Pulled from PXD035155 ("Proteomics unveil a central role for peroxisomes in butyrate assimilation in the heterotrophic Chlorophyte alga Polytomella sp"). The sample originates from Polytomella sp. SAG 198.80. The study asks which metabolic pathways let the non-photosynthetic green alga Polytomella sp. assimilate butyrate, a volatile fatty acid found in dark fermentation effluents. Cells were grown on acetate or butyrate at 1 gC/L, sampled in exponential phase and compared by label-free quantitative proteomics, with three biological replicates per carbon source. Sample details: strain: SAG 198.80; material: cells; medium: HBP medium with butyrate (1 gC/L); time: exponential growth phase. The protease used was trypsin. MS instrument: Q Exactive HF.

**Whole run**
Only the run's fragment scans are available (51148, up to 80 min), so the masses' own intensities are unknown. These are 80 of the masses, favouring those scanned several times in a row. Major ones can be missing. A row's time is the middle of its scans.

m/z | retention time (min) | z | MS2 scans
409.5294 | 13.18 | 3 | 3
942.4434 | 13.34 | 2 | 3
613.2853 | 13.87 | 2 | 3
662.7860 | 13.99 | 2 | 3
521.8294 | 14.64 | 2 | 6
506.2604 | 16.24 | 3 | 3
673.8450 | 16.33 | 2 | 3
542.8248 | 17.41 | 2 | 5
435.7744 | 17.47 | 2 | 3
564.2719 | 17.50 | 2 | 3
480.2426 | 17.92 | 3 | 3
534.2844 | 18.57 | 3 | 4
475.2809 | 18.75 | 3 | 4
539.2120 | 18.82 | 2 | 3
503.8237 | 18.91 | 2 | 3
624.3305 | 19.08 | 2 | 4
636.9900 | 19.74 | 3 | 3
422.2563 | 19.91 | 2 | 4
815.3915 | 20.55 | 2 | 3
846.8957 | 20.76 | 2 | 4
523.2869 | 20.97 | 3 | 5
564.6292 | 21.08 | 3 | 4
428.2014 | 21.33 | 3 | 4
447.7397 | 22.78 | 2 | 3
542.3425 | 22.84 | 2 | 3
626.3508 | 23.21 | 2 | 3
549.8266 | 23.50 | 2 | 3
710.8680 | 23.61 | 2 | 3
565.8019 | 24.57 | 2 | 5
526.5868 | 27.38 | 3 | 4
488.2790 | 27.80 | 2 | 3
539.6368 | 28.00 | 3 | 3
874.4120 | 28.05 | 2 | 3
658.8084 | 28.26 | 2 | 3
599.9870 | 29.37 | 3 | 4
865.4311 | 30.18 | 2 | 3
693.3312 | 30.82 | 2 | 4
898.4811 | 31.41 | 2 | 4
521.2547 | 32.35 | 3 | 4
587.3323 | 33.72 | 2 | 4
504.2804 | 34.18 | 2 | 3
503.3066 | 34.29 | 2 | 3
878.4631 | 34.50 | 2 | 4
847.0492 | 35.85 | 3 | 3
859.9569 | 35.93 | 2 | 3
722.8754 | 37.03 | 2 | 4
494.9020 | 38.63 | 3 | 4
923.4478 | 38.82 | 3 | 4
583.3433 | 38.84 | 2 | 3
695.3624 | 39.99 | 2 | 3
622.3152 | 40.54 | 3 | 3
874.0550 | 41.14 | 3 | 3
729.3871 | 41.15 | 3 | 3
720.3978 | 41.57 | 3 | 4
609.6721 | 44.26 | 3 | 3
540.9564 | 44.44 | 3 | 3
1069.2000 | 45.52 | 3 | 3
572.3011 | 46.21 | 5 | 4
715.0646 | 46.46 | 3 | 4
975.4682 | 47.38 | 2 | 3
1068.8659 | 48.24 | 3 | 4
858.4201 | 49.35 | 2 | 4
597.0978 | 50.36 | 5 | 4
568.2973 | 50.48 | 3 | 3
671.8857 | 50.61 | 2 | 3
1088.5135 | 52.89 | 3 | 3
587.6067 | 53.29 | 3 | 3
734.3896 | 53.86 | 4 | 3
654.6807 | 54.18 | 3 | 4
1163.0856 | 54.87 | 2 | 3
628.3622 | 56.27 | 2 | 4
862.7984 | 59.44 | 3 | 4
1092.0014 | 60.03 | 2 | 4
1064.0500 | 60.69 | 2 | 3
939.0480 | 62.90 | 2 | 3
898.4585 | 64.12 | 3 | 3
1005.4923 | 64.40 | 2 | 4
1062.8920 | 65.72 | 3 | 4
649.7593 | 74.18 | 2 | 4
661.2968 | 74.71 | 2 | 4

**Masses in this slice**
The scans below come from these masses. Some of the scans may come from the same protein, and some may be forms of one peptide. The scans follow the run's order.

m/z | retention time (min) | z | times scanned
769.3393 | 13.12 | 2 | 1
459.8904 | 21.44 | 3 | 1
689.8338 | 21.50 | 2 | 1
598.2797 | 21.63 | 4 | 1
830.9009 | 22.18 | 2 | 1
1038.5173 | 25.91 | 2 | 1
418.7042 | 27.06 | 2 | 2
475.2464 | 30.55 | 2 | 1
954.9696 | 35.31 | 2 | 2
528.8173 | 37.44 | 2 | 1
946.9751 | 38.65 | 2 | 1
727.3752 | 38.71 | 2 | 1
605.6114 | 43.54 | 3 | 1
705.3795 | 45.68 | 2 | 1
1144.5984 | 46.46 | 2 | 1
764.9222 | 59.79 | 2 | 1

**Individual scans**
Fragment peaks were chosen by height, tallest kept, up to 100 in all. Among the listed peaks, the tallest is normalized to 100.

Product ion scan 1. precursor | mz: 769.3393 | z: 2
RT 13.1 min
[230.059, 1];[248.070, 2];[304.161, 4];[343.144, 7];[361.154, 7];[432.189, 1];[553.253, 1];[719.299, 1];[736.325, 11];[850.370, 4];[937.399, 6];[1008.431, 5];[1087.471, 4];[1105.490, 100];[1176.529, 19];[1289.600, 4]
Proposed sequence: C[Carbamidomethyl]SLAPASNPGYDER selected as M+1
Reliability: 99%
Ion assignments: 1105.49 = y10; 1176.53 = y11; 736.33 = y6; 361.15 = b3; 343.14 = b3-18; 937.40 = y8; 1008.43 = y9; 1289.60 = y12; 304.16 = y2; 850.37 = y7; 1087.47 = y10-18; 248.07 = b2; 719.30 = y6-17; 553.25 = y10^2+; 432.19 = b4; 230.06 = b2-18

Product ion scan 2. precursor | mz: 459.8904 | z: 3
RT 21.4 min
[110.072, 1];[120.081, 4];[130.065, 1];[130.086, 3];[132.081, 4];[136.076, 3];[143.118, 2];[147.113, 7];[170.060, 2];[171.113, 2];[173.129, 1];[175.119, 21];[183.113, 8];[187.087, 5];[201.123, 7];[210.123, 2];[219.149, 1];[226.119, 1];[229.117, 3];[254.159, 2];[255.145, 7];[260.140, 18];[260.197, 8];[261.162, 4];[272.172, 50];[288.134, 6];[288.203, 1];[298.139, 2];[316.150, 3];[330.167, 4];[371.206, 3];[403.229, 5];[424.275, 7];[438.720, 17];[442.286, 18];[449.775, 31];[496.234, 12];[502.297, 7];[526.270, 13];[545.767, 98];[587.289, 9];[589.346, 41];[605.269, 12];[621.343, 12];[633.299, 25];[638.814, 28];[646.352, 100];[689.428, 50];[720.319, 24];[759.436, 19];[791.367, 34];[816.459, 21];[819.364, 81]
Proposed sequence: TWVDRFDGEPR
Reliability: 99%
Ion assignments: 545.77 = y9^2+; 272.17 = y2; 175.12 = y1; 260.14 = a2; 438.72 = y7^2+; 496.23 = y8^2+; 255.15 = y2-17; 288.13 = b2; 120.08 = imm. F; 371.21 = internal VDR; 254.16 = y2-18

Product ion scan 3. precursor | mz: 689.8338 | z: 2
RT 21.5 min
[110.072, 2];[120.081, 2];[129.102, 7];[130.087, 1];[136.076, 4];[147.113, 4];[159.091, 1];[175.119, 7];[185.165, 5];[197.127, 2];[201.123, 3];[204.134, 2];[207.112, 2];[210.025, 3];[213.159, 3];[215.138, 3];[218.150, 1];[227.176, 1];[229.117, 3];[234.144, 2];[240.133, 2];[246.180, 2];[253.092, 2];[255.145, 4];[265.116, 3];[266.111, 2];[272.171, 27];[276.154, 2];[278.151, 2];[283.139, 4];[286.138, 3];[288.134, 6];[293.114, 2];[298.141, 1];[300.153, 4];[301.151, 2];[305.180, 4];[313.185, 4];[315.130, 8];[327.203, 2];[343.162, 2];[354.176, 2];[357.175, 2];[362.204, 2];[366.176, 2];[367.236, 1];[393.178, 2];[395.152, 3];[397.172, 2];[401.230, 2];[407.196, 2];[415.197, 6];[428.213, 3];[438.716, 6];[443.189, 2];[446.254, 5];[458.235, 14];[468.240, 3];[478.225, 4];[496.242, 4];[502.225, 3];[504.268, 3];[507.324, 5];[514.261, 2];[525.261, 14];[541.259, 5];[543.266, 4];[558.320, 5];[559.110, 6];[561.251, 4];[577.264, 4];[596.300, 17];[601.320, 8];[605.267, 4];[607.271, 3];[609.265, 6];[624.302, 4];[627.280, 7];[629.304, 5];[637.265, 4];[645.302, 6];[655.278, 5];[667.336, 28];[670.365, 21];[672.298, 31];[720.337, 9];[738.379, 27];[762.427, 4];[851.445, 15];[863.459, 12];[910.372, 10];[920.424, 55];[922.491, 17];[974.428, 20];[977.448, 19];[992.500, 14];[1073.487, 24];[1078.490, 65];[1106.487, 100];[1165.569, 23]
Proposed sequence: TWVDRFDGEPR selected as M+1
Reliability: 99%
Ion assignments: 1106.49 = b9; 1078.49 = a9; 920.42 = b7; 272.17 = y2; 974.43 = y8-17; 977.45 = b8; 458.24 = y4; 720.34 = y6; 175.12 = y1; 438.72 = y7^2+; 288.13 = b2; 255.15 = y2-17; 502.23 = b4; 120.08 = imm. F; 159.09 = imm. W

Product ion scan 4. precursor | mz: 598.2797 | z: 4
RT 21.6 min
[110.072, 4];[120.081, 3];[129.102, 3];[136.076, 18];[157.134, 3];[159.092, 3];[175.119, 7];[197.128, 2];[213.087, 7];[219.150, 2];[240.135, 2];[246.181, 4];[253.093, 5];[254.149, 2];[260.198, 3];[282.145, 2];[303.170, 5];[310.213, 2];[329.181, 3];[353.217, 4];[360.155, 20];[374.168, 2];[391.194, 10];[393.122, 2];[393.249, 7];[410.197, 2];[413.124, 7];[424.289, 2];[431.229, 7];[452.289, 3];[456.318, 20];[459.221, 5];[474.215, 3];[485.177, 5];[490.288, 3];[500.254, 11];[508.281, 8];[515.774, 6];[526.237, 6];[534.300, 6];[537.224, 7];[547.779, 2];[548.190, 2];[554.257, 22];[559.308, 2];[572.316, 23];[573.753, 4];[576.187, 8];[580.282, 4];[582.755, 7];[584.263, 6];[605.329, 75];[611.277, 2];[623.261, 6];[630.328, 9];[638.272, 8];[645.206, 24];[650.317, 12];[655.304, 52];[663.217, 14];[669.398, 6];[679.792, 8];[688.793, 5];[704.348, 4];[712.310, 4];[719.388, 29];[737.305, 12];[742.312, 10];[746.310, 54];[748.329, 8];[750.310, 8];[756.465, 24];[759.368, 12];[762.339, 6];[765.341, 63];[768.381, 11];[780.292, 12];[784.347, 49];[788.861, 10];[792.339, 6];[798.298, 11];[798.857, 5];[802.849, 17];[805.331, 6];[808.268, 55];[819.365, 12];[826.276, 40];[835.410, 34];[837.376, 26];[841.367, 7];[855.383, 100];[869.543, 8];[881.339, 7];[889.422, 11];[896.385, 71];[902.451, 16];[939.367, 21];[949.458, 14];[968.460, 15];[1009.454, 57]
Proposed sequence: ESEWHETHKETDIYPDFVK
Reliability: 90%
Ion assignments: 605.33 = y5; 746.31 = b12-18^2+; 136.08 = imm. Y; 802.85 = b13-18^2+; 780.29 = b6-18; 798.30 = b6; 768.38 = y6; 638.27 = b10-18^2+; 508.28 = y4; 881.34 = b7-18; 393.25 = y3; 582.76 = b9^2+; 303.17 = y5^2+; 688.79 = b11-18^2+; 246.18 = y2; 573.75 = b9-18^2+; 110.07 = imm. H; 120.08 = imm. F; 159.09 = imm. W; 129.10 = y1-18; 197.13 = y3^2+

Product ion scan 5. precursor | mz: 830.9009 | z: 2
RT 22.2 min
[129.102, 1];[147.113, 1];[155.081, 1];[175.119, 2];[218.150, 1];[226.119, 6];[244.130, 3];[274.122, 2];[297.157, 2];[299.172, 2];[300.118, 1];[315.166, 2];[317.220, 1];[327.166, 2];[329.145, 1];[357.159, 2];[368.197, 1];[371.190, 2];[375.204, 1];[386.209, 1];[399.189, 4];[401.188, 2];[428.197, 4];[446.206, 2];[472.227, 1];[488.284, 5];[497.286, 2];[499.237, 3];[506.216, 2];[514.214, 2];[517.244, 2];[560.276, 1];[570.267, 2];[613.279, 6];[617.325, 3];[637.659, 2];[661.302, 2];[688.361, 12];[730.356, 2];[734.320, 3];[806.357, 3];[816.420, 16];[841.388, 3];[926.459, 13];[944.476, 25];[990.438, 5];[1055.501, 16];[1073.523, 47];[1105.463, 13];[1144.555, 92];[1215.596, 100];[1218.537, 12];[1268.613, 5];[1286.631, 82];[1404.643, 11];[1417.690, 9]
Proposed sequence: ATAMAAAEQQAELAER
Reliability: 99%
Ion assignments: 1215.60 = y11; 1144.56 = y10; 1286.63 = y12; 1073.52 = y9; 944.48 = y8; 816.42 = y7; 1055.50 = y9-18; 926.46 = y8-18; 688.36 = y6; 226.12 = b3-18; 488.28 = y4; 428.20 = b5-18; 617.33 = y5; 499.24 = b6-18; 244.13 = b3; 175.12 = y1; 274.12 = internal AMA; 446.21 = b5; 570.27 = b7-18; 357.16 = b4-18; 517.24 = b6; 329.15 = internal AEQ; 375.20 = y3; 155.08 = b2-18

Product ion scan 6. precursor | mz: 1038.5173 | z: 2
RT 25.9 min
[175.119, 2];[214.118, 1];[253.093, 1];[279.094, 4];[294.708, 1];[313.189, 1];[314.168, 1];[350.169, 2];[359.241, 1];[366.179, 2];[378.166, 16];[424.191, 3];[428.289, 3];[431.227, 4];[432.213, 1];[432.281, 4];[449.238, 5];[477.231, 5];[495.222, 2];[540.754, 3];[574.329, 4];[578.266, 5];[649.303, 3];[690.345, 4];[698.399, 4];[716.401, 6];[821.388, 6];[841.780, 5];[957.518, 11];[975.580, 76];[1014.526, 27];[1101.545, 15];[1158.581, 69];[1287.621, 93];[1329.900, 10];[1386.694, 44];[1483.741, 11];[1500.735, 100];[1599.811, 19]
Proposed sequence: YDVVVNVEGSGPSAQSQAIR
Reliability: 99%
Ion assignments: 1500.74 = y15; 1287.62 = y13; 1158.58 = y12; 1386.69 = y14; 1014.53 = y10; 1599.81 = y16; 378.17 = b3; 1101.55 = y11; 957.52 = y9; 1483.74 = y15-17; 477.23 = b4; 449.24 = a4; 574.33 = y5; 279.09 = b2; 690.35 = b6; 350.17 = a3; 175.12 = y1; 313.19 = internal VVN; 314.17 = internal DVV; 359.24 = y3; 214.12 = internal VN

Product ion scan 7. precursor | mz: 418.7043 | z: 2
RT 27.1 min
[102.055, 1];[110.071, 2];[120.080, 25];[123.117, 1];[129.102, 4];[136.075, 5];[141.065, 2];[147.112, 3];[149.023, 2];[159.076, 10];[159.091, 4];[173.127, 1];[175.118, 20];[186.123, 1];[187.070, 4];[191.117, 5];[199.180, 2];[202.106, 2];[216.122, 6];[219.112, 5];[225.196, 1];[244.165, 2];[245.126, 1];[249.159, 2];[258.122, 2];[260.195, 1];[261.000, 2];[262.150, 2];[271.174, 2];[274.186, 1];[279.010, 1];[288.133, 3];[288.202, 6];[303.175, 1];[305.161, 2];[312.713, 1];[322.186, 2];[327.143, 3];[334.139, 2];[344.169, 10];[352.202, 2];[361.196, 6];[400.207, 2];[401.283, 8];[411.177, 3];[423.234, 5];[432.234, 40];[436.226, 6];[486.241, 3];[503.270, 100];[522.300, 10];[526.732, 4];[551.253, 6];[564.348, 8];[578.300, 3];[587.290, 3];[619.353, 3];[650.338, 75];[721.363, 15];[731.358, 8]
Proposed sequence: DAFAAWR
Reliability: 99%
Ion assignments: 503.27 = y4; 650.34 = y5; 432.23 = y3; 120.08 = imm. F; 175.12 = y1; 159.08 = a2; 344.17 = y2-17; 361.20 = y2; 191.12 = internal AF-28; 219.11 = internal AF; 187.07 = b2; 159.09 = imm. W; 486.24 = y4-17; 334.14 = b3; 258.12 = internal AW

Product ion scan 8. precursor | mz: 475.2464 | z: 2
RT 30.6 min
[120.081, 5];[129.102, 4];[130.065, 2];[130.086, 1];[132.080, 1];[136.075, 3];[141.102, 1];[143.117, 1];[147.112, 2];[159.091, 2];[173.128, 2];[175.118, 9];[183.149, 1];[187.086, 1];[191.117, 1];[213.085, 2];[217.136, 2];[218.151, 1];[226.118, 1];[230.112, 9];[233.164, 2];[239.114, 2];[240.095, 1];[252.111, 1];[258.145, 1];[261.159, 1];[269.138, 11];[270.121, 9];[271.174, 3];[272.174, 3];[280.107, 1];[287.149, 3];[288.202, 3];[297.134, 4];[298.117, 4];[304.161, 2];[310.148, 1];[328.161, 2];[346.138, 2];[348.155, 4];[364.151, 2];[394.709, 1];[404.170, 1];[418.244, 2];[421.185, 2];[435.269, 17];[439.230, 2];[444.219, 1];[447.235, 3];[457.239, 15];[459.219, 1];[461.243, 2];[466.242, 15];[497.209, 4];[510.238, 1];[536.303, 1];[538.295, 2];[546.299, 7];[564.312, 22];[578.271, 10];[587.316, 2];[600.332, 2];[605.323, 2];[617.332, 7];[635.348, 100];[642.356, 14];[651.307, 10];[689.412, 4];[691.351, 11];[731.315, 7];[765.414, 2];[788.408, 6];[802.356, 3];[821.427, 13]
Proposed sequence: QWAEFIR
Reliability: 99%
Ion assignments: 635.35 = y5; 564.31 = y4; 435.27 = y3; 466.24 = parent-18^2+; 821.43 = y6; 175.12 = y1; 617.33 = y5-18; 546.30 = y4-18; 120.08 = imm. F; 298.12 = b2-17; 297.13 = b2-18; 497.21 = b4-18; 348.16 = internal AEF; 271.17 = y2-17; 287.15 = a2; 288.20 = y2; 159.09 = imm. W; 233.16 = internal FI-28; 418.24 = y3-17; 261.16 = internal FI

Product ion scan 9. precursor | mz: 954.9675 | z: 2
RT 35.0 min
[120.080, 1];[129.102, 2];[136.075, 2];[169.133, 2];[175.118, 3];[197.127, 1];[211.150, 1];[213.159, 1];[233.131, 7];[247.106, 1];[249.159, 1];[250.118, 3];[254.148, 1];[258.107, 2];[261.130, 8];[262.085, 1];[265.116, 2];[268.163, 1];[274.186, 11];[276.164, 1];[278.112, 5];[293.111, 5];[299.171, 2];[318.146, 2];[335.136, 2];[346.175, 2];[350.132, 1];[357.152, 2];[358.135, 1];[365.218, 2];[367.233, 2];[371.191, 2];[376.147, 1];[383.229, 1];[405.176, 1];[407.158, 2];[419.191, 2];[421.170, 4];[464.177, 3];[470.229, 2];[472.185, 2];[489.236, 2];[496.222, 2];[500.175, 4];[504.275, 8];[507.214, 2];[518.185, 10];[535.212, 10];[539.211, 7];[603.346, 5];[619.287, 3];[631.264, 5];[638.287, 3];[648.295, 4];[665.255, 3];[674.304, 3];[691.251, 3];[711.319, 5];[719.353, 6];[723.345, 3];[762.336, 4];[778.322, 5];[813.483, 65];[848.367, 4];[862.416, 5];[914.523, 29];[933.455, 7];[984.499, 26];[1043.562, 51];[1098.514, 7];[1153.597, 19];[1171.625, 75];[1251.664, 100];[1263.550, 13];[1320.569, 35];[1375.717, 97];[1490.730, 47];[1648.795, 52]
Proposed sequence: M[Oxidation]IGTDGFQETPIVEVTR
Reliability: 99%
Ion assignments: 1375.72 = y12; 1171.63 = y10; 813.48 = y7; 1648.80 = y15; 1043.56 = y9; 1490.73 = y13; 914.52 = y8; 1153.60 = y10-18; 504.28 = y4; 261.13 = b2; 233.13 = a2; 603.35 = y5; 848.37 = b8-18; 421.17 = internal TDGF; 175.12 = y1; 258.11 = internal QE; 318.15 = b3; 419.19 = b4; 254.15 = b3-64; 213.16 = internal IV; 405.18 = internal FQE; 276.16 = y2; 120.08 = imm. F; 197.13 = b2-64

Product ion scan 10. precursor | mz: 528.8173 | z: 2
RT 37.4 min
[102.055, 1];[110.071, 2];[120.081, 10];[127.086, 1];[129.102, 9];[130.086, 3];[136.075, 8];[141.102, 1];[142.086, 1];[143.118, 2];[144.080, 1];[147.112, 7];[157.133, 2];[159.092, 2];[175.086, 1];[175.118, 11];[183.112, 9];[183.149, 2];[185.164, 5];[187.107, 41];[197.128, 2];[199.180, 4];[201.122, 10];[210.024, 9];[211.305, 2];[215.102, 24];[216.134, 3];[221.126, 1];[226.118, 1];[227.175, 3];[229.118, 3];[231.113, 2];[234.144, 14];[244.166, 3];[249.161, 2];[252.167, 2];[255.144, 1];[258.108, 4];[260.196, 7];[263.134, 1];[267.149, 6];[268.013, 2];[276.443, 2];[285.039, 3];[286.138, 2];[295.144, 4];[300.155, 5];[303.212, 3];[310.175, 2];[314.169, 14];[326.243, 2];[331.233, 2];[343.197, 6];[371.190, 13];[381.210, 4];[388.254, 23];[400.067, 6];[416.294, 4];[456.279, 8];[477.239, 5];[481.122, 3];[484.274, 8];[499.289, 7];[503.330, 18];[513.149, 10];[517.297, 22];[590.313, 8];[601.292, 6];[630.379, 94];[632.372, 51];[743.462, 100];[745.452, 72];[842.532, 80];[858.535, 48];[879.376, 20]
Proposed sequence: DVVLLEGALK
Reliability: 99%
Ion assignments: 743.46 = y7; 630.38 = y6; 842.53 = y8; 187.11 = a2; 215.10 = b2; 388.25 = y4; 517.30 = y5; 314.17 = b3; 371.19 = internal LEGA; 129.10 = y1-18; 499.29 = y5-18; 147.11 = y1; 260.20 = y2; 300.16 = internal LEG; 199.18 = internal LL-28; 258.11 = internal EGA; 130.09 = y1-17; 227.18 = internal LL; 331.23 = y3; 326.24 = internal VLL; 102.06 = imm. E

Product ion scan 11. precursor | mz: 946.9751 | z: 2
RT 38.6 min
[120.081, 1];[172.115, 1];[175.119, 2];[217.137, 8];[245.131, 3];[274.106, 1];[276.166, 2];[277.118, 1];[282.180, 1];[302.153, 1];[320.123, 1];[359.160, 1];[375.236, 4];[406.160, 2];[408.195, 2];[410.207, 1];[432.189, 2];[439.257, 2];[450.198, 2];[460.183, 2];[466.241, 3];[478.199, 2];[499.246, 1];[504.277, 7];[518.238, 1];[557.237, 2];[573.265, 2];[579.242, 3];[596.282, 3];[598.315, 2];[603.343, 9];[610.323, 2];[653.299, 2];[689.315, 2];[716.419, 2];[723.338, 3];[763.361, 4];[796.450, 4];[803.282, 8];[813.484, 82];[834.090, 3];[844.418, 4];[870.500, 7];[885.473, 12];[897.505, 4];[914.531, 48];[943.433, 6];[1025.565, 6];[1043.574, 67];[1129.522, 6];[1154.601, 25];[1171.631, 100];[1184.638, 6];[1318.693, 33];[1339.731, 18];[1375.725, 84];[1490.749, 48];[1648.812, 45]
Relative to scan 9, the neutral mass is about 15.98 Da lighter. Shared peaks include that scan's y5, y7, y8, y9, y10, y12, y13 and y15. Moved by the same mass: scan 9's b3 to 302.15.
Proposed sequence: MIGTDGFQETPIVEVTR
Reliability: 99%
Ion assignments: 1171.63 = y10; 1375.73 = y12; 813.48 = y7; 1043.57 = y9; 1490.75 = y13; 914.53 = y8; 1648.81 = y15; 1318.69 = y11; 1154.60 = y10-17; 603.34 = y5; 217.14 = a2; 504.28 = y4; 1025.57 = y9-18; 375.24 = y3; 897.51 = y8-17; 796.45 = y7-17; 245.13 = b2; 175.12 = y1; 716.42 = y6; 557.24 = b6-18; 439.26 = internal PIVE; 276.17 = y2; 320.12 = internal DGF; 274.11 = internal GTD; 302.15 = b3; 120.08 = imm. F

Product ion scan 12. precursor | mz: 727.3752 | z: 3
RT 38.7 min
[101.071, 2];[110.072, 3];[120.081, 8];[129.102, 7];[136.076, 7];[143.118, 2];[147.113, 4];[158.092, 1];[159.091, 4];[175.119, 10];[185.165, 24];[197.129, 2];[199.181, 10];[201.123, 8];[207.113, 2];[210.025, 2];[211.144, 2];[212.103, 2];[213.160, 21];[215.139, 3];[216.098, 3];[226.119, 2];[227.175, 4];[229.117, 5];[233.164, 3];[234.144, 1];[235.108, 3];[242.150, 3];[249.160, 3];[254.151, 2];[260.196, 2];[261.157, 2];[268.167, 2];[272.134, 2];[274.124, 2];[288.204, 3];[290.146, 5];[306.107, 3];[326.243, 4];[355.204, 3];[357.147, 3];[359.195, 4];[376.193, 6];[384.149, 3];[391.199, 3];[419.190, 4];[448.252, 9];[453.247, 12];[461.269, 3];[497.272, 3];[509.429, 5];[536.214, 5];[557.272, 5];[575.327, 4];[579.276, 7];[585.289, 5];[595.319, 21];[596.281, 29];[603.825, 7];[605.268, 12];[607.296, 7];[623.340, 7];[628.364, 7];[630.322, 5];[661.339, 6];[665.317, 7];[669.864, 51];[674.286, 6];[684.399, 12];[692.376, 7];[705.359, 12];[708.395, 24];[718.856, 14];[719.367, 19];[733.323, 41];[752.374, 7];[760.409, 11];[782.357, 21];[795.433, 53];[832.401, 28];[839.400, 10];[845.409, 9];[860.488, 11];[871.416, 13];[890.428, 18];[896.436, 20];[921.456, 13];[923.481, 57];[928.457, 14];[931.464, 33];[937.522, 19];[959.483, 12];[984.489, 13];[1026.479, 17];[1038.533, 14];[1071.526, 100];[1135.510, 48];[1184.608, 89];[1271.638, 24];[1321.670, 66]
Proposed sequence: VLLLNNQHLGM[Oxidation]VVQWEDR
Reliability: 90%
Ion assignments: 1071.53 = y9-64; 1184.61 = y10-64; 1321.67 = y11-64; 1135.51 = y9; 733.32 = y5; 931.46 = y7; 832.40 = y6; 185.17 = a2; 213.16 = b2; 984.49 = y16^2+; 871.42 = y14^2+; 605.27 = y4; 175.12 = y1; 290.15 = y2; 159.09 = imm. W; 326.24 = b3; 419.19 = y3; 110.07 = imm. H; 272.13 = y2-18; 101.07 = imm. Q; 158.09 = y1-17

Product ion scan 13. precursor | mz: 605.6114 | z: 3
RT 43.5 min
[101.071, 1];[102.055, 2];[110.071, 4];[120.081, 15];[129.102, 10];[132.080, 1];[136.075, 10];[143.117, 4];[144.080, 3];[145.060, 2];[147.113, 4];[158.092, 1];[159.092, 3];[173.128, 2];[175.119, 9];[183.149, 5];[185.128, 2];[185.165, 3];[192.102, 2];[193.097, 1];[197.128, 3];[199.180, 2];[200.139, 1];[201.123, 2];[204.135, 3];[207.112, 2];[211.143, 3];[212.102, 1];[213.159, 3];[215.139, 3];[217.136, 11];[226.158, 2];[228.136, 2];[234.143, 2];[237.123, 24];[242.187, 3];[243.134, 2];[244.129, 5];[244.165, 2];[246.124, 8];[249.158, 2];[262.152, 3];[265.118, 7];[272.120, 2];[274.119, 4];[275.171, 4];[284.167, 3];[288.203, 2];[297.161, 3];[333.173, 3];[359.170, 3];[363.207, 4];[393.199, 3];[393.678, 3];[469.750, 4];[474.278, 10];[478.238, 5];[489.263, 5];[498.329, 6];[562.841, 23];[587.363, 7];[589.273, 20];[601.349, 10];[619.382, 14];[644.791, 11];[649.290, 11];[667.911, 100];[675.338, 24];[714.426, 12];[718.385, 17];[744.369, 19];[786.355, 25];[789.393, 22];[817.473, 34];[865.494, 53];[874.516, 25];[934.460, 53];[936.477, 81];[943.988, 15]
Proposed sequence: TYMLEPFFHC[Carbamidomethyl]DGLGK
Reliability: 99%
Ion assignments: 786.36 = y7; 237.12 = a2; 589.27 = y10^2+; 120.08 = imm. F; 644.79 = y11-18^2+; 649.29 = y6; 136.08 = imm. Y; 129.10 = y1-18; 265.12 = b2; 489.26 = y5; 147.11 = y1; 110.07 = imm. H; 393.68 = y7^2+; 204.14 = y2; 102.06 = imm. E

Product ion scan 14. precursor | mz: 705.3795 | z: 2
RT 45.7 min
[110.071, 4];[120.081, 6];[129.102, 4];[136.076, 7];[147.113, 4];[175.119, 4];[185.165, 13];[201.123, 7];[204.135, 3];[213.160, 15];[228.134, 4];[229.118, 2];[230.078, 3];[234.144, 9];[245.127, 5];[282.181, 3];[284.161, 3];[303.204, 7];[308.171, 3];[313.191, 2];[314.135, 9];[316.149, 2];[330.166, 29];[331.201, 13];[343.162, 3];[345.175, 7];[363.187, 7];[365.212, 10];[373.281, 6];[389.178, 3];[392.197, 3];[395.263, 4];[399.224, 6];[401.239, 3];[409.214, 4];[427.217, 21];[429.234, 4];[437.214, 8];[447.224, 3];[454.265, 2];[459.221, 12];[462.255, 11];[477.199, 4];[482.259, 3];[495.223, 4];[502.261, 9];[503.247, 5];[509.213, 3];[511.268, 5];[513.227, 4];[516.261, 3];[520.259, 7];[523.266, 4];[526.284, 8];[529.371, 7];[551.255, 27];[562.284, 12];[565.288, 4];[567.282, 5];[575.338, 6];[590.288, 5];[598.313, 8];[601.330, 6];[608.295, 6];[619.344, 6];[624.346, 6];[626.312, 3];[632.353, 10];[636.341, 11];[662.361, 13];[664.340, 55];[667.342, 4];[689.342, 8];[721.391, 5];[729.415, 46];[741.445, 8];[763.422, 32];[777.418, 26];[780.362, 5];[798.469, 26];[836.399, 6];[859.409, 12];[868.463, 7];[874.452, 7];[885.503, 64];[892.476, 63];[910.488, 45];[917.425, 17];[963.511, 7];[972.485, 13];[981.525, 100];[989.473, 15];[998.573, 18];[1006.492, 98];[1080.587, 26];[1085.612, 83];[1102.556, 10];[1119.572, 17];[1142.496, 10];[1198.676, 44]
Proposed sequence: TDLVAFTSLVESK
Reliability: 99%
Ion assignments: 981.53 = y9; 892.48 = y8-18; 910.49 = y8; 763.42 = y7; 330.17 = b3; 1080.59 = y10; 462.26 = y4; 234.14 = y2; 345.18 = y3-18; 963.51 = y9-18; 363.19 = y3; 120.08 = imm. F; 399.22 = internal DLVA; 575.34 = y5; 129.10 = y1-18; 147.11 = y1; 429.23 = b4; 482.26 = b5-18; 401.24 = a4; 316.15 = internal VES

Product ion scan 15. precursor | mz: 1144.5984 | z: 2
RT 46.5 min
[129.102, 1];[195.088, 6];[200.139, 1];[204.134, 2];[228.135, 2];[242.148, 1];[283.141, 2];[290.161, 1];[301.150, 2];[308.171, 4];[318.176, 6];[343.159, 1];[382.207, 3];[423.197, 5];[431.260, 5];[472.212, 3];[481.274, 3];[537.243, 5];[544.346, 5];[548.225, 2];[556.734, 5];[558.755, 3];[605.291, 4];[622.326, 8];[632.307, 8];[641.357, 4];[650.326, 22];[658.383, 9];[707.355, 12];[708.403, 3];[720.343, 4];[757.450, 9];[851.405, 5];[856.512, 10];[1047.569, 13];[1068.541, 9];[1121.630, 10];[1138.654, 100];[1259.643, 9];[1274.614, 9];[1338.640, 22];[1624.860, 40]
Proposed sequence: unassigned

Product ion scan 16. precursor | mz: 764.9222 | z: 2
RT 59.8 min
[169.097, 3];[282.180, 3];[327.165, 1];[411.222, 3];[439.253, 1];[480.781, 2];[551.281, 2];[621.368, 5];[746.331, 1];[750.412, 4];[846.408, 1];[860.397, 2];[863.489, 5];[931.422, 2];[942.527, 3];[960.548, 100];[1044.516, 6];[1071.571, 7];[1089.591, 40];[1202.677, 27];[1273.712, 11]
Proposed sequence: GTPALEPLEVIFSR
Reliability: 99%
Ion assignments: 960.55 = y8; 1089.59 = y9; 1202.68 = y10; 1273.71 = y11; 1071.57 = y9-18; 621.37 = y5; 863.49 = y7; 750.41 = y6; 282.18 = internal PAL; 411.22 = internal PALE; 942.53 = y8-18; 169.10 = internal PA; 551.28 = b6-18; 480.78 = y8^2+; 439.25 = internal PLEV; 327.17 = b4

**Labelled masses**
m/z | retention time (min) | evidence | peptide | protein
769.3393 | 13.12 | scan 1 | C[Carbamidomethyl]SLAPASNPGYDER selected as M+1 | Acetolactate synthase (A0A7S0YXN6)
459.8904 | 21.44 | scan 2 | TWVDRFDGEPR | Acetolactate synthase (A0A7S0YXN6)
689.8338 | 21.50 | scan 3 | TWVDRFDGEPR selected as M+1 | Acetolactate synthase (A0A7S0YXN6)
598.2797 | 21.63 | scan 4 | ESEWHETHKETDIYPDFVK | Acetolactate synthase (A0A7S0YXN6)
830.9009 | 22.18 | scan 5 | ATAMAAAEQQAELAER | Mitochondrial outer membrane transport complex Sam37/metaxin N-terminal domain-containing protein (A0A7S0YDQ1)
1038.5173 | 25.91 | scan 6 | YDVVVNVEGSGPSAQSQAIR | Small ribosomal subunit protein uS9c (A0A7S0V1V1)
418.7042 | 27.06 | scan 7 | DAFAAWR | Acetolactate synthase (A0A7S0YXN6)
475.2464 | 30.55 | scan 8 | QWAEFIR | Uncharacterized protein (A0A7S0YRP4)
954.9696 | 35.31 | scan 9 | M[Oxidation]IGTDGFQETPIVEVTR | Acetolactate synthase (A0A7S0YXN6)
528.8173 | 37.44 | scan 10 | DVVLLEGALK | Uncharacterized protein (A0A7S0YRP4)
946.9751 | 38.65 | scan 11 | MIGTDGFQETPIVEVTR | Acetolactate synthase (A0A7S0YXN6)
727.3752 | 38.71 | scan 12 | VLLLNNQHLGM[Oxidation]VVQWEDR | Acetolactate synthase (A0A7S0YXN6)
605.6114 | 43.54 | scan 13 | TYMLEPFFHC[Carbamidomethyl]DGLGK | Small ribosomal subunit protein uS9c (A0A7S0V1V1)
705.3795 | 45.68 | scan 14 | TDLVAFTSLVESK | Mitochondrial outer membrane transport complex Sam37/metaxin N-terminal domain-containing protein (A0A7S0YDQ1)
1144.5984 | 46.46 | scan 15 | unknown | -
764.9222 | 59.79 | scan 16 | GTPALEPLEVIFSR | Small ribosomal subunit protein uS9c (A0A7S0V1V1)

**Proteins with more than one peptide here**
- Scans 1, 2, 3, 4, 7, 9, 11 and 12: 6 peptides of Acetolactate synthase (PPAR00522_LOCUS22260, A0A7S0YXN6, Polytomella parva). These scans cover residues 63-87, 190-206, 424-430, 555-572 and 587-605 of its 672 residues.
- Scans 5 and 14: 2 peptides of Mitochondrial outer membrane transport complex Sam37/metaxin N-terminal domain-containing protein (PPAR00522_LOCUS10786, A0A7S0YDQ1, Polytomella parva). These scans cover residues 94-106 and 423-438 of its 480 residues.
- Scans 6, 13 and 16: 3 peptides of Small ribosomal subunit protein uS9c (PPAR00522_LOCUS11682, A0A7S0V1V1, Polytomella parva). These scans cover residues 204-217 and 298-332 of its 381 residues.
- Scans 8 and 10: 2 peptides of Uncharacterized protein (PPAR00522_LOCUS20329, A0A7S0YRP4, Polytomella parva). These scans cover residues 89-98 and 113-119 of its 148 residues.